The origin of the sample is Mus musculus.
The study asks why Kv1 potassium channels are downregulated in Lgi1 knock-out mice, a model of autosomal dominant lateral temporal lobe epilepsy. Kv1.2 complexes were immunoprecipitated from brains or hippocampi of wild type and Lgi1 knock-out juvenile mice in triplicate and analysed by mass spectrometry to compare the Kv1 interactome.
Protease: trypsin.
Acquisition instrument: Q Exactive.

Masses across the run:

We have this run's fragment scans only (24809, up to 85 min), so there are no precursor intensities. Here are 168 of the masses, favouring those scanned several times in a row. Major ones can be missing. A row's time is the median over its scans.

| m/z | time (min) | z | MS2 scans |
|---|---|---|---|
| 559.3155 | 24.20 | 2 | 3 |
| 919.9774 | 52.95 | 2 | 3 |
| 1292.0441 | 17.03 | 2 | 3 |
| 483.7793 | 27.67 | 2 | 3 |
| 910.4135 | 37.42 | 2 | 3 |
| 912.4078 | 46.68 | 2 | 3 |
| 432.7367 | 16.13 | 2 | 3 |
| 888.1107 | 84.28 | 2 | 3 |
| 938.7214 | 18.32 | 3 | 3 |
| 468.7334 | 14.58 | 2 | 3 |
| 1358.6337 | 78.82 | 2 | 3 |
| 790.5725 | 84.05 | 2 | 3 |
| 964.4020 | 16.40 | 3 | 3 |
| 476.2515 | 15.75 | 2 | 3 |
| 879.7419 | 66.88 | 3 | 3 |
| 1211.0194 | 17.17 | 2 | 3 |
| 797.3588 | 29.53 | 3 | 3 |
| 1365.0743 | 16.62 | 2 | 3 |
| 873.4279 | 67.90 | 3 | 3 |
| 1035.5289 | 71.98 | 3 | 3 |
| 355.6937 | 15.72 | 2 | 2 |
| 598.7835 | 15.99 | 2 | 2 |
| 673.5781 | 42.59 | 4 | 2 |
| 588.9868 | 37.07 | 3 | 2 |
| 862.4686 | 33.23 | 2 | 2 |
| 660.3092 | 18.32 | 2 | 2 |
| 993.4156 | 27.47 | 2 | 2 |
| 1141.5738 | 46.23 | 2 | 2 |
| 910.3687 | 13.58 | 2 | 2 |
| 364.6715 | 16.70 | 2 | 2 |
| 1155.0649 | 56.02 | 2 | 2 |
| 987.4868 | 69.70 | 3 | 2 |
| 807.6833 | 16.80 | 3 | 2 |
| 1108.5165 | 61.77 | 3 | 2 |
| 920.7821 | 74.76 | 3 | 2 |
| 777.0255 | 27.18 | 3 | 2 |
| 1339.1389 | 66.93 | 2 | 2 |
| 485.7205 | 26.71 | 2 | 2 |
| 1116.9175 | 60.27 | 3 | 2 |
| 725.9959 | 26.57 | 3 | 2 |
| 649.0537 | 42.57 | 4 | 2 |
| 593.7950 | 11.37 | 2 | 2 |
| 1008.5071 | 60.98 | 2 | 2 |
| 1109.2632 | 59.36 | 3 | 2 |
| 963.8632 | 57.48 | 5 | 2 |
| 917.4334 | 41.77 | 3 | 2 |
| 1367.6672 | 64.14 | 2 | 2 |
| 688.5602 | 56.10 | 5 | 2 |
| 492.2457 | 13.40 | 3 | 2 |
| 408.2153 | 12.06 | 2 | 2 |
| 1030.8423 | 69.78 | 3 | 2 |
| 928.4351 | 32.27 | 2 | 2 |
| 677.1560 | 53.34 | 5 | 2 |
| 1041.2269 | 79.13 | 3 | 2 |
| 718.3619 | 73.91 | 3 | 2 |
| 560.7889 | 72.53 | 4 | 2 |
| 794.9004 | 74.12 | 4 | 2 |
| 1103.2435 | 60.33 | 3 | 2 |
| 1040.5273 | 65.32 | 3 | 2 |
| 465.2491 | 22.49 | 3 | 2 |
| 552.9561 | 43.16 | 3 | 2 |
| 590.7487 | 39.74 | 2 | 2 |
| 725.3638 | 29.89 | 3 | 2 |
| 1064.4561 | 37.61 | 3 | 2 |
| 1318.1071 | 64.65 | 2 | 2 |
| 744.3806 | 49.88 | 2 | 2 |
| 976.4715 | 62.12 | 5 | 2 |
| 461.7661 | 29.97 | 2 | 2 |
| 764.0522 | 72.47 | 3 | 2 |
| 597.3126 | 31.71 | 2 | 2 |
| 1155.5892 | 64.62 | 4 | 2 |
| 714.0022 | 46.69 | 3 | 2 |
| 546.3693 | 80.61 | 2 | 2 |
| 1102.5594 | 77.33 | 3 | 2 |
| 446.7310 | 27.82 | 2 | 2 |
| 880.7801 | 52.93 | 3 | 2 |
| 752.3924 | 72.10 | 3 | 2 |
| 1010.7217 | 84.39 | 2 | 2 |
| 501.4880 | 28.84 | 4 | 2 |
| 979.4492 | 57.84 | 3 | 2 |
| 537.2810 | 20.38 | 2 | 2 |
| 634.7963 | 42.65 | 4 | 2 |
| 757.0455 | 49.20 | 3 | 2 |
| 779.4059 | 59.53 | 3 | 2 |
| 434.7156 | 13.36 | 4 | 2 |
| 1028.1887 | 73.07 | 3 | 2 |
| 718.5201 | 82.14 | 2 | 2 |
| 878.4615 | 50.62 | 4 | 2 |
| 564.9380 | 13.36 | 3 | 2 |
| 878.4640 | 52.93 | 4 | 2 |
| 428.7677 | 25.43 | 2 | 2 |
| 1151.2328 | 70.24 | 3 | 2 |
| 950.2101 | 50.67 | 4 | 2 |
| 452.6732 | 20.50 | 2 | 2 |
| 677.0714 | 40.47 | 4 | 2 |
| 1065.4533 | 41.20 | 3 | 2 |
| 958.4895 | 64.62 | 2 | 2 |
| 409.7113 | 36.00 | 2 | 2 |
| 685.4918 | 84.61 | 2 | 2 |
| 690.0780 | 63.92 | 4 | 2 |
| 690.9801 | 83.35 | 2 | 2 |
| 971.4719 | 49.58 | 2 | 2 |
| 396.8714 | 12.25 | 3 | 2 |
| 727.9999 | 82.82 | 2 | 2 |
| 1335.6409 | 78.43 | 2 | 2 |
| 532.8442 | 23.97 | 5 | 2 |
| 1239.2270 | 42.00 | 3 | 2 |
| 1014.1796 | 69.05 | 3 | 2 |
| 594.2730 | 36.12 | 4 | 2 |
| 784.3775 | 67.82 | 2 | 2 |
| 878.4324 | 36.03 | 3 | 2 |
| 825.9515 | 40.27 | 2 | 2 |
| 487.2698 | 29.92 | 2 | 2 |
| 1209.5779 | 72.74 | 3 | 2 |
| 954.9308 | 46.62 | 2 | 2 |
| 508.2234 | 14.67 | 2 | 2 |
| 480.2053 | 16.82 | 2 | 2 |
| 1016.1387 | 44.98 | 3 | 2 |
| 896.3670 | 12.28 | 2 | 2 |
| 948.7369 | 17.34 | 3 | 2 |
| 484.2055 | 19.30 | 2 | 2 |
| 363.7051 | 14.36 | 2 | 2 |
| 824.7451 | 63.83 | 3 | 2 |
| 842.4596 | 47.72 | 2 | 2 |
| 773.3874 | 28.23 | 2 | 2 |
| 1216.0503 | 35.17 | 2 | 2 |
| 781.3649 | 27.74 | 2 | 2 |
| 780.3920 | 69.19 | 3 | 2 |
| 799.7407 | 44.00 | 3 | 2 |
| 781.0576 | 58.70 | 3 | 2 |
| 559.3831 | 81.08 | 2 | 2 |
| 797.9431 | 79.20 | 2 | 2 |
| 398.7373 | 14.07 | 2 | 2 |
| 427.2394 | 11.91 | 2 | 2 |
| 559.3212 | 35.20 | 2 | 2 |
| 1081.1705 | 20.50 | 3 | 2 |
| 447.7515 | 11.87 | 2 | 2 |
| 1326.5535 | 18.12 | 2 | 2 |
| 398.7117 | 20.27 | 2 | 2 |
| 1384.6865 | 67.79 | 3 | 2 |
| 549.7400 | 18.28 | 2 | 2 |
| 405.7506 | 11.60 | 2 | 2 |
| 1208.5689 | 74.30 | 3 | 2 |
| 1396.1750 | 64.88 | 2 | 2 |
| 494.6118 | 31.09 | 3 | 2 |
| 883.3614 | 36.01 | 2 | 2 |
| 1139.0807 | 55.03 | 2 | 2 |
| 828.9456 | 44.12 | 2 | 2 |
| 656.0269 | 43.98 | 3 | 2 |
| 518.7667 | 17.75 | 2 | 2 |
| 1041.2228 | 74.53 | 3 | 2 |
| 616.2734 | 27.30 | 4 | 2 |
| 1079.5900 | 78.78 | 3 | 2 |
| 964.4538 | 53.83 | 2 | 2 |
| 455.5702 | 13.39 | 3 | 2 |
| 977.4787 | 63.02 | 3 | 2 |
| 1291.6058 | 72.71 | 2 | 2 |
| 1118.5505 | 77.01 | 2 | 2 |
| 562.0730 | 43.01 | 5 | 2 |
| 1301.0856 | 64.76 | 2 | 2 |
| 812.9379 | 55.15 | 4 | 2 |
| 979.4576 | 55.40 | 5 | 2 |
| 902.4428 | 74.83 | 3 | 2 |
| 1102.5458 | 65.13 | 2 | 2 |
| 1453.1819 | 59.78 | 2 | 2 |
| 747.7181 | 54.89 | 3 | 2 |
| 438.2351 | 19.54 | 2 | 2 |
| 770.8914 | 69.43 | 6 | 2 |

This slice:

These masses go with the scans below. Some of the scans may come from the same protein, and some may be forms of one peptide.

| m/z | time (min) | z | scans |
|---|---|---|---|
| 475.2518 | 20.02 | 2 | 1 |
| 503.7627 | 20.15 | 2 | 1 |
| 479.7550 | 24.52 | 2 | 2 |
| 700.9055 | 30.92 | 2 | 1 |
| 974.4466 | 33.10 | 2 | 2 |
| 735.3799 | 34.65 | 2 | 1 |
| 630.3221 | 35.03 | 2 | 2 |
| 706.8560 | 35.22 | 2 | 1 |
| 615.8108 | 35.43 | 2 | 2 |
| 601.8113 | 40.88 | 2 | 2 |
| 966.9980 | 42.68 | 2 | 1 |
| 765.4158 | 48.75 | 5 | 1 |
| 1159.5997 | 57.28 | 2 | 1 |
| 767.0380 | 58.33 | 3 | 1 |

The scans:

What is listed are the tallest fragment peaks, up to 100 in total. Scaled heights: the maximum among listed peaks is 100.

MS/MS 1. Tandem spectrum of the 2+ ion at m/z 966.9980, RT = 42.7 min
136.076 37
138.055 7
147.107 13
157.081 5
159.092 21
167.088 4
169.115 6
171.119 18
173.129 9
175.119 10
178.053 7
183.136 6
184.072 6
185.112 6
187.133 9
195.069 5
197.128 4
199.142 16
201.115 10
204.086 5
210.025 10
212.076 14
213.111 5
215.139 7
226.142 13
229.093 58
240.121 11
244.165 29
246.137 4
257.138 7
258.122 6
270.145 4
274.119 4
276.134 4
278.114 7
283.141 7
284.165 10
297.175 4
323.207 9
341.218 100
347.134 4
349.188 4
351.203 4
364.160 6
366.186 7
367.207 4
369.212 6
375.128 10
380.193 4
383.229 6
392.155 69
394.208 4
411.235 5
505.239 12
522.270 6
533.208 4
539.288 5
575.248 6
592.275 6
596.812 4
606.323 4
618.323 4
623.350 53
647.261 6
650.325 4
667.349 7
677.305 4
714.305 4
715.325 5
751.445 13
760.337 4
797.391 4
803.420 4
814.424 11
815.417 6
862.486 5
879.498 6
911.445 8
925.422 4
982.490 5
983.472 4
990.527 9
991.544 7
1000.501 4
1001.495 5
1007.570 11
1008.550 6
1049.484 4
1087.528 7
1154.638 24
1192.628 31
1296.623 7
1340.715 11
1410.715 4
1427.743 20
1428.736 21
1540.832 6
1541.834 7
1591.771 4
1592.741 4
Peak assignments: y(2) 244.165, y(3) 341.218, y(6) 623.350, y(7) 751.445, y(8) 879.498, y(9) 1007.570, y(10) 1154.638, y(11) 1340.715, b(13) 1592.741, y(3)-H2O 323.207, y(6)-NH3 606.323, y(8)-NH3 862.486, y(9)-NH3 990.527, a(2) 173.129, internal PGQ 283.141, internal PGQP 380.193, internal QKPG 411.235, W immonium 159.092
Ranked matches:
* ISFMNWFQQKPGQPPK (prob. 99%)
Protein: MRP5 (Ighv9-4, Q925S1)

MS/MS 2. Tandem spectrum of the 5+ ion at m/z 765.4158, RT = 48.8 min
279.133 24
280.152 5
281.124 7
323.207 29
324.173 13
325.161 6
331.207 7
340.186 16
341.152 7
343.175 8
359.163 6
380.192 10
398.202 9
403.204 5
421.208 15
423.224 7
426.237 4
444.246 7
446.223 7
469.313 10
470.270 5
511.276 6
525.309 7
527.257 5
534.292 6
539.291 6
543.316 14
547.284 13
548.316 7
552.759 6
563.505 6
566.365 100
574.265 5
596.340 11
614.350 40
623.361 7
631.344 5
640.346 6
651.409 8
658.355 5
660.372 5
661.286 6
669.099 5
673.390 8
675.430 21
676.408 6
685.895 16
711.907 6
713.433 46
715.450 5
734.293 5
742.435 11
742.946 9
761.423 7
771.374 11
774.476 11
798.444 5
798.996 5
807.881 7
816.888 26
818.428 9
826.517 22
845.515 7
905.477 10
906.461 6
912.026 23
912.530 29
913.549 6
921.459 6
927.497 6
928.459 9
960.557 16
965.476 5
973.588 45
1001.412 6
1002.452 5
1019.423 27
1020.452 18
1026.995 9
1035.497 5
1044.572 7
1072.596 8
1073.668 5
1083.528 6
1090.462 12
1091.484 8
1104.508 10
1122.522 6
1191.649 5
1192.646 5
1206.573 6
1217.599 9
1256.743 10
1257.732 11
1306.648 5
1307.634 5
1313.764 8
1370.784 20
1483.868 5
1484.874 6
Peak assignments: y(4) 469.313, y(5) 566.365, y(6) 713.433, y(7) 826.517, y(8) 973.588, y(11) 1256.743, y(12) 1313.764, y(13) 1370.784, y(13)^2 685.895, y(14) 1483.868, y(14)^2 742.435, b(23)^3 818.428, b(11)-H2O 1257.732, internal PKP 323.207, internal IEP 340.186, y(14) 13C 1484.874
Ranked matches:
* RIEPRIPKPSTPPGSSC(+57.02)PPGN(+0.98)ILGGPSVFIFPPKPK (prob. 50%)
* RIEPRIPKPSTPPGSSC(+57.02)PPGNILGGPSVFIFPPKPK picked at isotope +1 (prob. 40%)
Either deamidation, or the instrument picked a heavier isotope.
Protein: Ig gamma-3 chain C region (P03987)

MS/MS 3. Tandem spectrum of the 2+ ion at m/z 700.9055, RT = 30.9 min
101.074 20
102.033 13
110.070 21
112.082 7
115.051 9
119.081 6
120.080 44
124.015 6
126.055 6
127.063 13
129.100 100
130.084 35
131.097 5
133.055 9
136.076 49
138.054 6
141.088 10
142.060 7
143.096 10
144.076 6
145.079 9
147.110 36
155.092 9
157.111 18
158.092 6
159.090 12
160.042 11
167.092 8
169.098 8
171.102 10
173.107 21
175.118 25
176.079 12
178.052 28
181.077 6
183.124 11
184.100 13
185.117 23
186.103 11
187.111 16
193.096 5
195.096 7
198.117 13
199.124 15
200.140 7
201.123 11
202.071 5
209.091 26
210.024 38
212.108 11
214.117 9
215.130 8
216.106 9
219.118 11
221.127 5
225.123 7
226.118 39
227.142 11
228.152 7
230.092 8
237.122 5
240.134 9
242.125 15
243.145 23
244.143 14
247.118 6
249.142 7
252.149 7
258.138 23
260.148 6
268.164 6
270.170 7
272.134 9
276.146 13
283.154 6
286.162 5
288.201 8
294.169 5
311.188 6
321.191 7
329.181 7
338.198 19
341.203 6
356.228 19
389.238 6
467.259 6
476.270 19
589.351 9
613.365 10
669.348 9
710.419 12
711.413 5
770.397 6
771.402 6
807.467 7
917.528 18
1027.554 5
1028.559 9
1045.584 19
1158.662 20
Peak assignments: y(1) 147.110, y(3) 389.238, y(4) 476.270, y(5) 589.351, y(8) 917.528, y(9) 1045.584, y(10) 1158.662, b(2) 243.145, b(3) 356.228, y(1)-NH3 130.084, y(9)-NH3 1028.559, b(2)-NH3 226.118, b(4)-NH3 467.259
Ranked matches:
* NKLQSQLLSIEK (prob. 99%)
Protein: Dynamin-1 (Dnm1, P39053)

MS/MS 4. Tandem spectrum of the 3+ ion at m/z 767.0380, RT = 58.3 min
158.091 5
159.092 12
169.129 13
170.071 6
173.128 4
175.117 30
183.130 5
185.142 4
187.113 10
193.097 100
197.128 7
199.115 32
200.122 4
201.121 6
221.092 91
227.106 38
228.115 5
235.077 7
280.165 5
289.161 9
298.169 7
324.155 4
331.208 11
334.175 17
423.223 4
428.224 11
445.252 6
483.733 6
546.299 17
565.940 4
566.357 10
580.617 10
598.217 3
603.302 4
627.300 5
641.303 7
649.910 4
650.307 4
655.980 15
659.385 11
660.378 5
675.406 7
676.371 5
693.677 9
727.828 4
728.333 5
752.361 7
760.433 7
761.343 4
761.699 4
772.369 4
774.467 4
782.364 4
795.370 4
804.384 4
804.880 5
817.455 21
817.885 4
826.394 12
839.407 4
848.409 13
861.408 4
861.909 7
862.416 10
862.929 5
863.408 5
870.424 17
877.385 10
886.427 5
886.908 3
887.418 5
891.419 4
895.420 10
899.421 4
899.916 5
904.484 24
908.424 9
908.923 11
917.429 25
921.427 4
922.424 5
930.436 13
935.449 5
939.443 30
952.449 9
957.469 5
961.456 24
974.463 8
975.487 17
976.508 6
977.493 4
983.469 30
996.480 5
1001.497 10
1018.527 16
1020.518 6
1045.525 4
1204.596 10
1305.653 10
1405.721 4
Peak assignments: y(1) 175.117, y(3) 331.208, y(4) 445.252, y(5) 546.299, y(6) 659.385, y(7) 760.433, y(8) 817.455, y(9) 904.484, y(10) 1018.527, y(11) 1204.596, y(12) 1305.653, y(18)^2 983.469, y(18)^3 655.980, y(19)^3 693.677, b(2) 221.092, b(3) 334.175, b(5) 598.217, y(1)-NH3 158.091, y(4)-NH3 428.224, y(10)-NH3 1001.497, y(18)-H2O^2 974.463, b(8)-H2O 877.385, a(2) 193.097, internal PV 197.128, W immonium 159.092
Ranked matches:
* GYLPEPVTVTWNSGTLTNGVR plus a calcium ion in place of two protons (+37.947 Da), site not determined (prob. 90%)

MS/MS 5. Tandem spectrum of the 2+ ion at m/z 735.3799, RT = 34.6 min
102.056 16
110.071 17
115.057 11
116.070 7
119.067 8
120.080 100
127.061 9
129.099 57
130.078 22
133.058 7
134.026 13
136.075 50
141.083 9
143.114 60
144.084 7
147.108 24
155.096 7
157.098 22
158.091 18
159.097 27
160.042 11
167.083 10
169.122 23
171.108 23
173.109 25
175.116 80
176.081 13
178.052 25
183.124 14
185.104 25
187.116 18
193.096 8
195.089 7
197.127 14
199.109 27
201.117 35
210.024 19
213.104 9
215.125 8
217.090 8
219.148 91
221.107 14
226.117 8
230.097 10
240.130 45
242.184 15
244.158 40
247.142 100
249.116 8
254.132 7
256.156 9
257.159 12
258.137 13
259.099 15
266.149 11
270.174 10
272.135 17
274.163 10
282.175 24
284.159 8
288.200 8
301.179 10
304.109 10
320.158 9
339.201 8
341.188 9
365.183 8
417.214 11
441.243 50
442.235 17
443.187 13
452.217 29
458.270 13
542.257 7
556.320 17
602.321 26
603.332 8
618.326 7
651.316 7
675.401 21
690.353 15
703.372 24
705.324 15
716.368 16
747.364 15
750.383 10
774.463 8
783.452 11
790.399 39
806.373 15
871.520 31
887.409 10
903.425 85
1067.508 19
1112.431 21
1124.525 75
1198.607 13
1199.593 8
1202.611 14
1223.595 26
Peak assignments: y(1) 175.116, y(2) 288.200, y(5) 602.321, y(6) 703.372, y(7) 790.399, y(9) 1067.508, y(10) 1124.525, y(11) 1223.595, b(2) 247.142, y(1)-NH3 158.091, y(8)-NH3 887.409, a(2) 219.148, internal VGY 320.158, F immonium 120.080, Y immonium 136.075
Ranked matches:
* VFVGYNSTGAE(+57.02)LR (prob. 70%)
Protein: Synaptotagmin-1 (Syt1, P46096), if the peptide is right

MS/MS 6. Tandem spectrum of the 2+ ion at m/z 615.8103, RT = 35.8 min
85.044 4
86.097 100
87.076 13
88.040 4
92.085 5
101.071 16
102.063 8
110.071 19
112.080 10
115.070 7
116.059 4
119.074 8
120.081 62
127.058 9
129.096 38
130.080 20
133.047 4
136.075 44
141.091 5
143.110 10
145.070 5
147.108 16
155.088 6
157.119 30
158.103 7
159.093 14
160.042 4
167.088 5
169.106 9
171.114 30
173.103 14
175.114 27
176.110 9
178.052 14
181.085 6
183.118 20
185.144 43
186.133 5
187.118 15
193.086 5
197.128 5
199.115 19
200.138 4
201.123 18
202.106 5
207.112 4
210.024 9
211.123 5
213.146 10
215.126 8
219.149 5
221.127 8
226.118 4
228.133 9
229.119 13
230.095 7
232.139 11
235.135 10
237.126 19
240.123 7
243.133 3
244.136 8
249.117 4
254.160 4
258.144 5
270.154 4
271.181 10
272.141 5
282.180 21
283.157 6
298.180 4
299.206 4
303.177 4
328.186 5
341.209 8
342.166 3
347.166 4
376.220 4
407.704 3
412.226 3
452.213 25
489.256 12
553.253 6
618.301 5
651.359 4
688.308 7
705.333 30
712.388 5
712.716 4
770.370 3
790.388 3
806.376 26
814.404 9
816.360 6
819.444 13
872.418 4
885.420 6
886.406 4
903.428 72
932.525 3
Peak assignments: y(2) 303.177, y(3) 489.256, y(4) 618.301, y(5) 705.333, y(6) 806.376, y(7) 903.428, y(7)^2 452.213, b(2) 229.119, b(3) 328.186, y(5)-NH3 688.308, y(7)-H2O 885.420, y(7)-NH3 886.406, a(2) 201.123, L/I immonium 86.097, Q immonium 101.071, W immonium 159.093
Ranked matches:
* (+27.99)-LSVPTSEWQR (prob. 80%)
* LS(+27.99)VPTSEWQR (prob. 10%)
Positional isomers that this scan does not fully resolve.

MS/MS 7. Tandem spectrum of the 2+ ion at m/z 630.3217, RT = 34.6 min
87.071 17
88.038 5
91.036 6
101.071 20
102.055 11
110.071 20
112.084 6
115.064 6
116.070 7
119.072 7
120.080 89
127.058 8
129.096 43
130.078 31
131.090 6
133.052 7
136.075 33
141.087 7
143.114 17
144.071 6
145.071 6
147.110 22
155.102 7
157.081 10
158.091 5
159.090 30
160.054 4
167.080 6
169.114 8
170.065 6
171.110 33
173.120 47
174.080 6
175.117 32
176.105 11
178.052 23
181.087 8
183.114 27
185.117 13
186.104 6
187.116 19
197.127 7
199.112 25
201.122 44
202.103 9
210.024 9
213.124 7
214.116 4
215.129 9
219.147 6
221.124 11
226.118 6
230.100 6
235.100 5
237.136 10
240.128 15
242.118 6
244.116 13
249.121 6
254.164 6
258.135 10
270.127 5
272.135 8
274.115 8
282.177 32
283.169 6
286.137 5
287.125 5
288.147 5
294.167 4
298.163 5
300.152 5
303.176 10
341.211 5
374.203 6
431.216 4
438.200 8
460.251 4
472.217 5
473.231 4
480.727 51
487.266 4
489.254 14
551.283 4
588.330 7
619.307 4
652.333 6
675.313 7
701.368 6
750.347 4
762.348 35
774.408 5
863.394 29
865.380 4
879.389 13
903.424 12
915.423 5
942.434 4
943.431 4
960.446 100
Peak assignments: y(1) 175.117, y(2) 303.176, y(3) 489.254, y(4) 675.313, y(5) 762.348, y(6) 863.394, y(7) 960.446, y(7)^2 480.727, b(2) 201.122, y(1)-NH3 158.091, y(7)-H2O 942.434, y(7)-NH3^2 472.217, b(2)-H2O 183.114, b(3)-H2O 282.177, internal PTS 286.137, Q immonium 101.071, W immonium 159.090, y(7)-H2O 13C 943.431
Ranked matches:
* LSVPTSE(+57.02)WQR (prob. 90%)

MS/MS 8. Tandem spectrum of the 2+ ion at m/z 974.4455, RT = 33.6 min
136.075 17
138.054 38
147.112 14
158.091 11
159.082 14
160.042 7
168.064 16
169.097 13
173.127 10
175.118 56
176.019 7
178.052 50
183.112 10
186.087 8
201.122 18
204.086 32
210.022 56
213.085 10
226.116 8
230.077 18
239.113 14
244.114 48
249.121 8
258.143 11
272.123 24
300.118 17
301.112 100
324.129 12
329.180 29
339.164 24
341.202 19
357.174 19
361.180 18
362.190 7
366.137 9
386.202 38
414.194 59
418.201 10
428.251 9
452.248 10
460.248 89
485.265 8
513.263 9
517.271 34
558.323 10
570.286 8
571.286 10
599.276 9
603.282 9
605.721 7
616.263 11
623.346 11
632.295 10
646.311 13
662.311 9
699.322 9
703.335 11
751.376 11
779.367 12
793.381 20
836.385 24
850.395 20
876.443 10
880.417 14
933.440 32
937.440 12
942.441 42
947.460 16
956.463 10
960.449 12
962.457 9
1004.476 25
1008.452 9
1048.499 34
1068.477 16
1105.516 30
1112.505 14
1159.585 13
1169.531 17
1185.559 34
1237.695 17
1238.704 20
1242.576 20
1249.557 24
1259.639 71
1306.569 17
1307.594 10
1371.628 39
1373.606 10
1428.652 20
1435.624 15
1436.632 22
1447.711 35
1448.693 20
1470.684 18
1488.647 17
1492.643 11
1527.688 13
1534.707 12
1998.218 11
Peak assignments: no assignments
Ranked matches: none found

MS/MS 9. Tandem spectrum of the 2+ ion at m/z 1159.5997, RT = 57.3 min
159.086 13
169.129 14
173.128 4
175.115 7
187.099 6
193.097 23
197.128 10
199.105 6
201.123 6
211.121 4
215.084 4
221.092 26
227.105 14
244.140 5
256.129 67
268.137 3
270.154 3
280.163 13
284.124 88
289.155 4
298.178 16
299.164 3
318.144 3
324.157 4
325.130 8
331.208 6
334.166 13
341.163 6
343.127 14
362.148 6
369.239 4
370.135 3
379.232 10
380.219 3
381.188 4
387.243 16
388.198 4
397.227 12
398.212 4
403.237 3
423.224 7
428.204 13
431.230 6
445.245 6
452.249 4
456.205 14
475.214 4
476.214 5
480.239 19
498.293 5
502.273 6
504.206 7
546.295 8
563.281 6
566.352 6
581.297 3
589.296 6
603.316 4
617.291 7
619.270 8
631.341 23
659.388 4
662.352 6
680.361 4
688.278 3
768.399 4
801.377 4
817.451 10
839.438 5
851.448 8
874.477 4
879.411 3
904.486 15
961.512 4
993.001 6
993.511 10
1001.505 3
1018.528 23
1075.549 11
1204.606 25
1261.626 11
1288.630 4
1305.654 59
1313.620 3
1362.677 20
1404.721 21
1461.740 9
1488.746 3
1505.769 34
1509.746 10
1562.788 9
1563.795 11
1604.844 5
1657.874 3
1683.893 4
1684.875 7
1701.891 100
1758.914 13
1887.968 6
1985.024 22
Compared with scan 4, this peptide measures about 19.09 Da heavier. Recurring here: that scan's y(3), y(5), y(6), y(8), y(9), y(10), y(11) and y(12). Shifted by that mass, divided by the ion's charge: scan 4's y(18)^2 to 993.001.
Peak assignments: y(3) 331.208, y(5) 546.295, y(6) 659.388, y(8) 817.451, y(9) 904.486, y(10) 1018.528, y(11) 1204.606, y(12) 1305.654, y(13) 1404.721, y(14) 1505.769, y(15) 1604.844, y(16) 1701.891, y(16)^2 851.448, y(17) 1887.968, y(18) 1985.024, y(18)^2 993.001, b(2) 221.092, b(4) 431.230, b(5) 617.291, y(10)-NH3 1001.505, y(12)-NH3 1288.630, y(14)-NH3 1488.746, y(16)-H2O 1683.893, y(16)-NH3 1684.875, a(2) 193.097, a(5) 589.296, internal PVT-H2O 280.163, internal PVT 298.178, internal PVTVT 498.293, internal PE(+57.02)PVT 581.297, internal PE(+57.02)PVTV 680.361, y(18)^2 13C 993.511
Ranked matches:
* GYLPE(+57.02)PVTVTWNSGTLTNGVR (prob. 90%)

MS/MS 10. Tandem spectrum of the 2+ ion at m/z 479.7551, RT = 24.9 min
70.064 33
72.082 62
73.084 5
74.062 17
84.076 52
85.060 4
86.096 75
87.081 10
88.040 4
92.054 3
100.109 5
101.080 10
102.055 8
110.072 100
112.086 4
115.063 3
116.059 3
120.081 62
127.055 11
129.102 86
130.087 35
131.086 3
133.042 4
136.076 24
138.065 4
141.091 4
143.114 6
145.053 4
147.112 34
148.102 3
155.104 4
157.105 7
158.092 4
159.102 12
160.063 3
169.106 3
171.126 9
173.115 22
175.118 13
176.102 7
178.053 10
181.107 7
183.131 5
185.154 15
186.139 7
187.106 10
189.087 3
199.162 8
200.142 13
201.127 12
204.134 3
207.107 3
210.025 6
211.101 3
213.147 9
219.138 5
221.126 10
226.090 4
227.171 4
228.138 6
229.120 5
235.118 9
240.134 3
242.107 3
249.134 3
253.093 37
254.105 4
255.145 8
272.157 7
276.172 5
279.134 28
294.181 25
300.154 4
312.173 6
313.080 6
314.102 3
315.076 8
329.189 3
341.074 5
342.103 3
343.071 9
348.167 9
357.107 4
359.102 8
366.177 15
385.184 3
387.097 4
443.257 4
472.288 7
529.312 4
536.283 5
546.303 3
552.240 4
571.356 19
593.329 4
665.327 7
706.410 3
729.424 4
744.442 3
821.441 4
Peak assignments: y(1) 147.112, y(2) 294.181, y(5) 593.329, y(6) 706.410, y(7) 821.441, b(2) 253.093, b(3) 366.177, b(4)^2 240.134, b(5) 536.283, b(6) 665.327, y(1)-H2O 129.102, y(1)-NH3 130.087, y(2)-H2O 276.172, b(3)-H2O 348.167, internal IGE 300.154, L/I immonium 86.096, D immonium 88.040, E immonium 102.055, H immonium 110.072, F immonium 120.081
Ranked matches:
* HDIIGEFK (prob. 99%)
Protein: Synaptotagmin-1 (Syt1, P46096)

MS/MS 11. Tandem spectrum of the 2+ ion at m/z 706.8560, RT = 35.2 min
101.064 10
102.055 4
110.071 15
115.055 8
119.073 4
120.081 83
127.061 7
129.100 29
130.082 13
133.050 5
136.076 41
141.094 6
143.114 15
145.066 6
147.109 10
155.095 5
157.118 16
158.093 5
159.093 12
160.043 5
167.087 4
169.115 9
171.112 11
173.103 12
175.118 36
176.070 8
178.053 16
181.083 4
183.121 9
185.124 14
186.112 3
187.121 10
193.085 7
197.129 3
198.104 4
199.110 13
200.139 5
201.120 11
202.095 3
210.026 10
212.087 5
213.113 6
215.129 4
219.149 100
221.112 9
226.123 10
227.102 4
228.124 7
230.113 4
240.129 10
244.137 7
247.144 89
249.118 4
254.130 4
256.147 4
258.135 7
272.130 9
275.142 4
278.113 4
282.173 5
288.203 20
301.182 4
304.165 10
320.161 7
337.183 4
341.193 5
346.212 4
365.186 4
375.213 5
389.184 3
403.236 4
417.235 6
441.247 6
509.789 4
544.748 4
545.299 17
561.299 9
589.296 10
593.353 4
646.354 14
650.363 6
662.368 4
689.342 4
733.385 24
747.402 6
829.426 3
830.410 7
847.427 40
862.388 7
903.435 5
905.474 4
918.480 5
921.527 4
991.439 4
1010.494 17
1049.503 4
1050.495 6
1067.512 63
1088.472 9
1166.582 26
Peak assignments: y(1) 175.118, y(2) 288.203, y(5) 545.299, y(6) 646.354, y(7) 733.385, y(8) 847.427, y(9) 1010.494, y(10) 1067.512, y(11) 1166.582, b(2) 247.144, b(3) 346.212, b(4) 403.236, y(1)-NH3 158.093, y(8)-H2O 829.426, y(8)-NH3 830.410, y(10)-H2O 1049.503, y(10)-NH3 1050.495, a(2) 219.149, internal TGA 230.113, internal YN 278.113, internal FVG 304.165, internal VGY 320.161, E immonium 102.055, F immonium 120.081, Y immonium 136.076
Ranked matches:
* VFVGYNSTGAELR (prob. 99%)
Protein: Synaptotagmin-1 (Syt1, P46096)

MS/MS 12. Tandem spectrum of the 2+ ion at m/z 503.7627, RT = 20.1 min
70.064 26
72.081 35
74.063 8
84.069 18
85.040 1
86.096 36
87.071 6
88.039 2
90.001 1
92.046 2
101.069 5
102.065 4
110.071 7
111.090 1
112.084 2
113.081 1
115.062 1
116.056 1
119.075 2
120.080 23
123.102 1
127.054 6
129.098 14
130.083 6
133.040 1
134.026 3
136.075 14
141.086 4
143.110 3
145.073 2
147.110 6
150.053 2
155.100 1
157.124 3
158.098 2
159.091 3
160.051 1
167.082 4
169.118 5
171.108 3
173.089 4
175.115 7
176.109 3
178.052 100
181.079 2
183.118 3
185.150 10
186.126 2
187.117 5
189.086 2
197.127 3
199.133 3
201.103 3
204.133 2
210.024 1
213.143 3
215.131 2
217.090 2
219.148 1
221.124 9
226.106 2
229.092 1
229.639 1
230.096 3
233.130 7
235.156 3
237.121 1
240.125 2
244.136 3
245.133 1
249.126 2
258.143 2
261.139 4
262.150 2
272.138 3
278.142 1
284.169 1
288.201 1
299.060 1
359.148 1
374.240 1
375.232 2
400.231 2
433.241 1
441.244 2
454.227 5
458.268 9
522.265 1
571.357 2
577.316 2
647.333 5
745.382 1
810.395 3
Peak assignments: y(1) 147.110, y(2) 204.133, y(4) 374.240, y(6) 647.333, y(7) 810.395, y(8)^2 454.227, b(2) 197.127, y(5)-NH3^2 272.138, P immonium 70.064, V immonium 72.081, L/I immonium 86.096, Y immonium 136.075
Ranked matches:
* VPYSE(+57.02)LGGK (prob. 70%)
Protein: Synaptotagmin-1 (Syt1, P46096), if the peptide is right

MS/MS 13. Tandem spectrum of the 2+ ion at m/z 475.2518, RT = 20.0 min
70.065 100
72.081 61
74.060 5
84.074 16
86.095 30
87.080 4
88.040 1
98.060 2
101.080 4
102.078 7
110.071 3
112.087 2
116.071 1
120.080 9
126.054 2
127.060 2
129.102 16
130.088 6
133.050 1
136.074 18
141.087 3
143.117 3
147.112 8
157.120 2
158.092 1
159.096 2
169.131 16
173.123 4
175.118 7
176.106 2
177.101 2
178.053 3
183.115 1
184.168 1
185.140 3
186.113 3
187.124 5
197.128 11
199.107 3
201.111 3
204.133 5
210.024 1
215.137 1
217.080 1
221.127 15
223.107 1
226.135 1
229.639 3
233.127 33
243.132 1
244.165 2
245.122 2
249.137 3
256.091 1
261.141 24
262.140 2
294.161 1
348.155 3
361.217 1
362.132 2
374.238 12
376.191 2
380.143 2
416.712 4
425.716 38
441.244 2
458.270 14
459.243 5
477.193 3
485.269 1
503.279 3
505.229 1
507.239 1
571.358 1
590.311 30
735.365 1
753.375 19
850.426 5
Peak assignments: y(1) 147.112, y(2) 204.133, y(4) 374.238, y(5) 503.279, y(6) 590.311, y(7) 753.375, y(8) 850.426, y(8)^2 425.716, b(2) 197.128, y(1)-H2O 129.102, y(1)-NH3 130.088, y(5)-H2O 485.269, y(7)-H2O 735.365, y(8)-H2O^2 416.712, a(2) 169.131, internal EL-CO 215.137, internal SE 217.080, internal EL 243.132, internal PYS 348.155, internal YSE-H2O 362.132, internal YSE 380.143, internal PYSE 477.193, P immonium 70.065, V immonium 72.081, L/I immonium 86.095, Y immonium 136.074
Ranked matches:
* VPYSELGGK (prob. 99%)
Protein: Synaptotagmin-1 (Syt1, P46096)

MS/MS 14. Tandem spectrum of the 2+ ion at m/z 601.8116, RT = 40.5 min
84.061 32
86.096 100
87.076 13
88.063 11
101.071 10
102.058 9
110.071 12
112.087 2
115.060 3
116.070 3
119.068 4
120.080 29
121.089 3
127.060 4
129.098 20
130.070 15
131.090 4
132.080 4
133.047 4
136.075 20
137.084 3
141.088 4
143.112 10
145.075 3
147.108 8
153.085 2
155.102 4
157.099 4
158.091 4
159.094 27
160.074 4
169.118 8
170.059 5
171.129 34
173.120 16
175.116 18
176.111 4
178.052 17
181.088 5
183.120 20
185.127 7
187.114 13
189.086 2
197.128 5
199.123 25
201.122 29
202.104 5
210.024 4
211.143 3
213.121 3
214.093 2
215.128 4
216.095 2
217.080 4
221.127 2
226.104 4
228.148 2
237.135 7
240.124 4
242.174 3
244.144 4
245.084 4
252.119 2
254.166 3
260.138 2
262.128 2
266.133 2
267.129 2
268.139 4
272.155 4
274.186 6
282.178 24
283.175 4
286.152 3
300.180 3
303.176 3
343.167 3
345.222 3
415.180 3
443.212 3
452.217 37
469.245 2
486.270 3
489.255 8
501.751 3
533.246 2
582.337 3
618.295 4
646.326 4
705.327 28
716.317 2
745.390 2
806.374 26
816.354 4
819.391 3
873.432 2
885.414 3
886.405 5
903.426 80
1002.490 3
Compared with scan 7, this peptide measures about 57.02 Da lighter. The peaks in common include that scan's b(2), y(1), y(2) and y(3). Shifted by that mass, divided by the ion's charge: scan 7's y(4) to 618.295, y(5) to 705.327, y(6) to 806.374, y(7) to 903.426, y(7)^2 to 452.217.
Peak assignments: y(1) 175.116, y(2) 303.176, y(3) 489.255, y(4) 618.295, y(5) 705.327, y(6) 806.374, y(7) 903.426, y(7)^2 452.217, y(8) 1002.490, y(8)^2 501.751, b(2) 201.122, y(1)-NH3 158.091, y(2)-NH3 286.152, y(7)-H2O 885.414, y(7)-NH3 886.405, y(7)-H2O^2 443.212, b(3)-H2O 282.178, internal TS 189.086, internal VP 197.128, internal SE 217.080, internal PTSE 415.180, L/I immonium 86.096, Q immonium 101.071, R-NH3 immonium 112.087
Ranked matches:
* LSVPTSEWQR (prob. 99%)

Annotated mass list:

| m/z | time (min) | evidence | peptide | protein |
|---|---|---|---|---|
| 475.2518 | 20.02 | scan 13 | VPYSELGGK | Syt1 |
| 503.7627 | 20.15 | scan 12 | VPYSE(+57.02)LGGK (uncertain) | Syt1, if the peptide is right |
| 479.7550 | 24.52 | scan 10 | HDIIGEFK | Syt1 |
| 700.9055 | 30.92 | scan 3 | NKLQSQLLSIEK | Dnm1 |
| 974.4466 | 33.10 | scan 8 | unassigned | - |
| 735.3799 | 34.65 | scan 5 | VFVGYNSTGAE(+57.02)LR (uncertain) | Syt1, if the peptide is right |
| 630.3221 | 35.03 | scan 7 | LSVPTSE(+57.02)WQR | - |
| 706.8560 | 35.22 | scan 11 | VFVGYNSTGAELR | Syt1 |
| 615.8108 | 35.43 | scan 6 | (+27.99)-LSVPTSEWQR (site uncertain) | - |
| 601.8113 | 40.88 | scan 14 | LSVPTSEWQR | - |
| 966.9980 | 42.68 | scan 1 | ISFMNWFQQKPGQPPK | Ighv9-4 |
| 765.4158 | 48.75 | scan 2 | RIEPRIPKPSTPPGSSC(+57.02)PPGN(+0.98)ILGGPSVFIFPPKPK (uncertain) | Ig gamma-3 chain C region (P03987) |
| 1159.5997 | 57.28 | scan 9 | GYLPE(+57.02)PVTVTWNSGTLTNGVR | - |
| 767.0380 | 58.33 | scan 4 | GYLPEPVTVTWNSGTLTNGVR, carrying a calcium ion in place of two protons (+37.947 Da) at an undetermined site | - |

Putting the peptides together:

- Scans 10, 11 and 13: 3 peptides of Synaptotagmin-1 (Syt1, P46096). These scans cover residues 214-222, 237-244 and 376-388 of its 421 residues. Scans 5 and 12 may belong here too.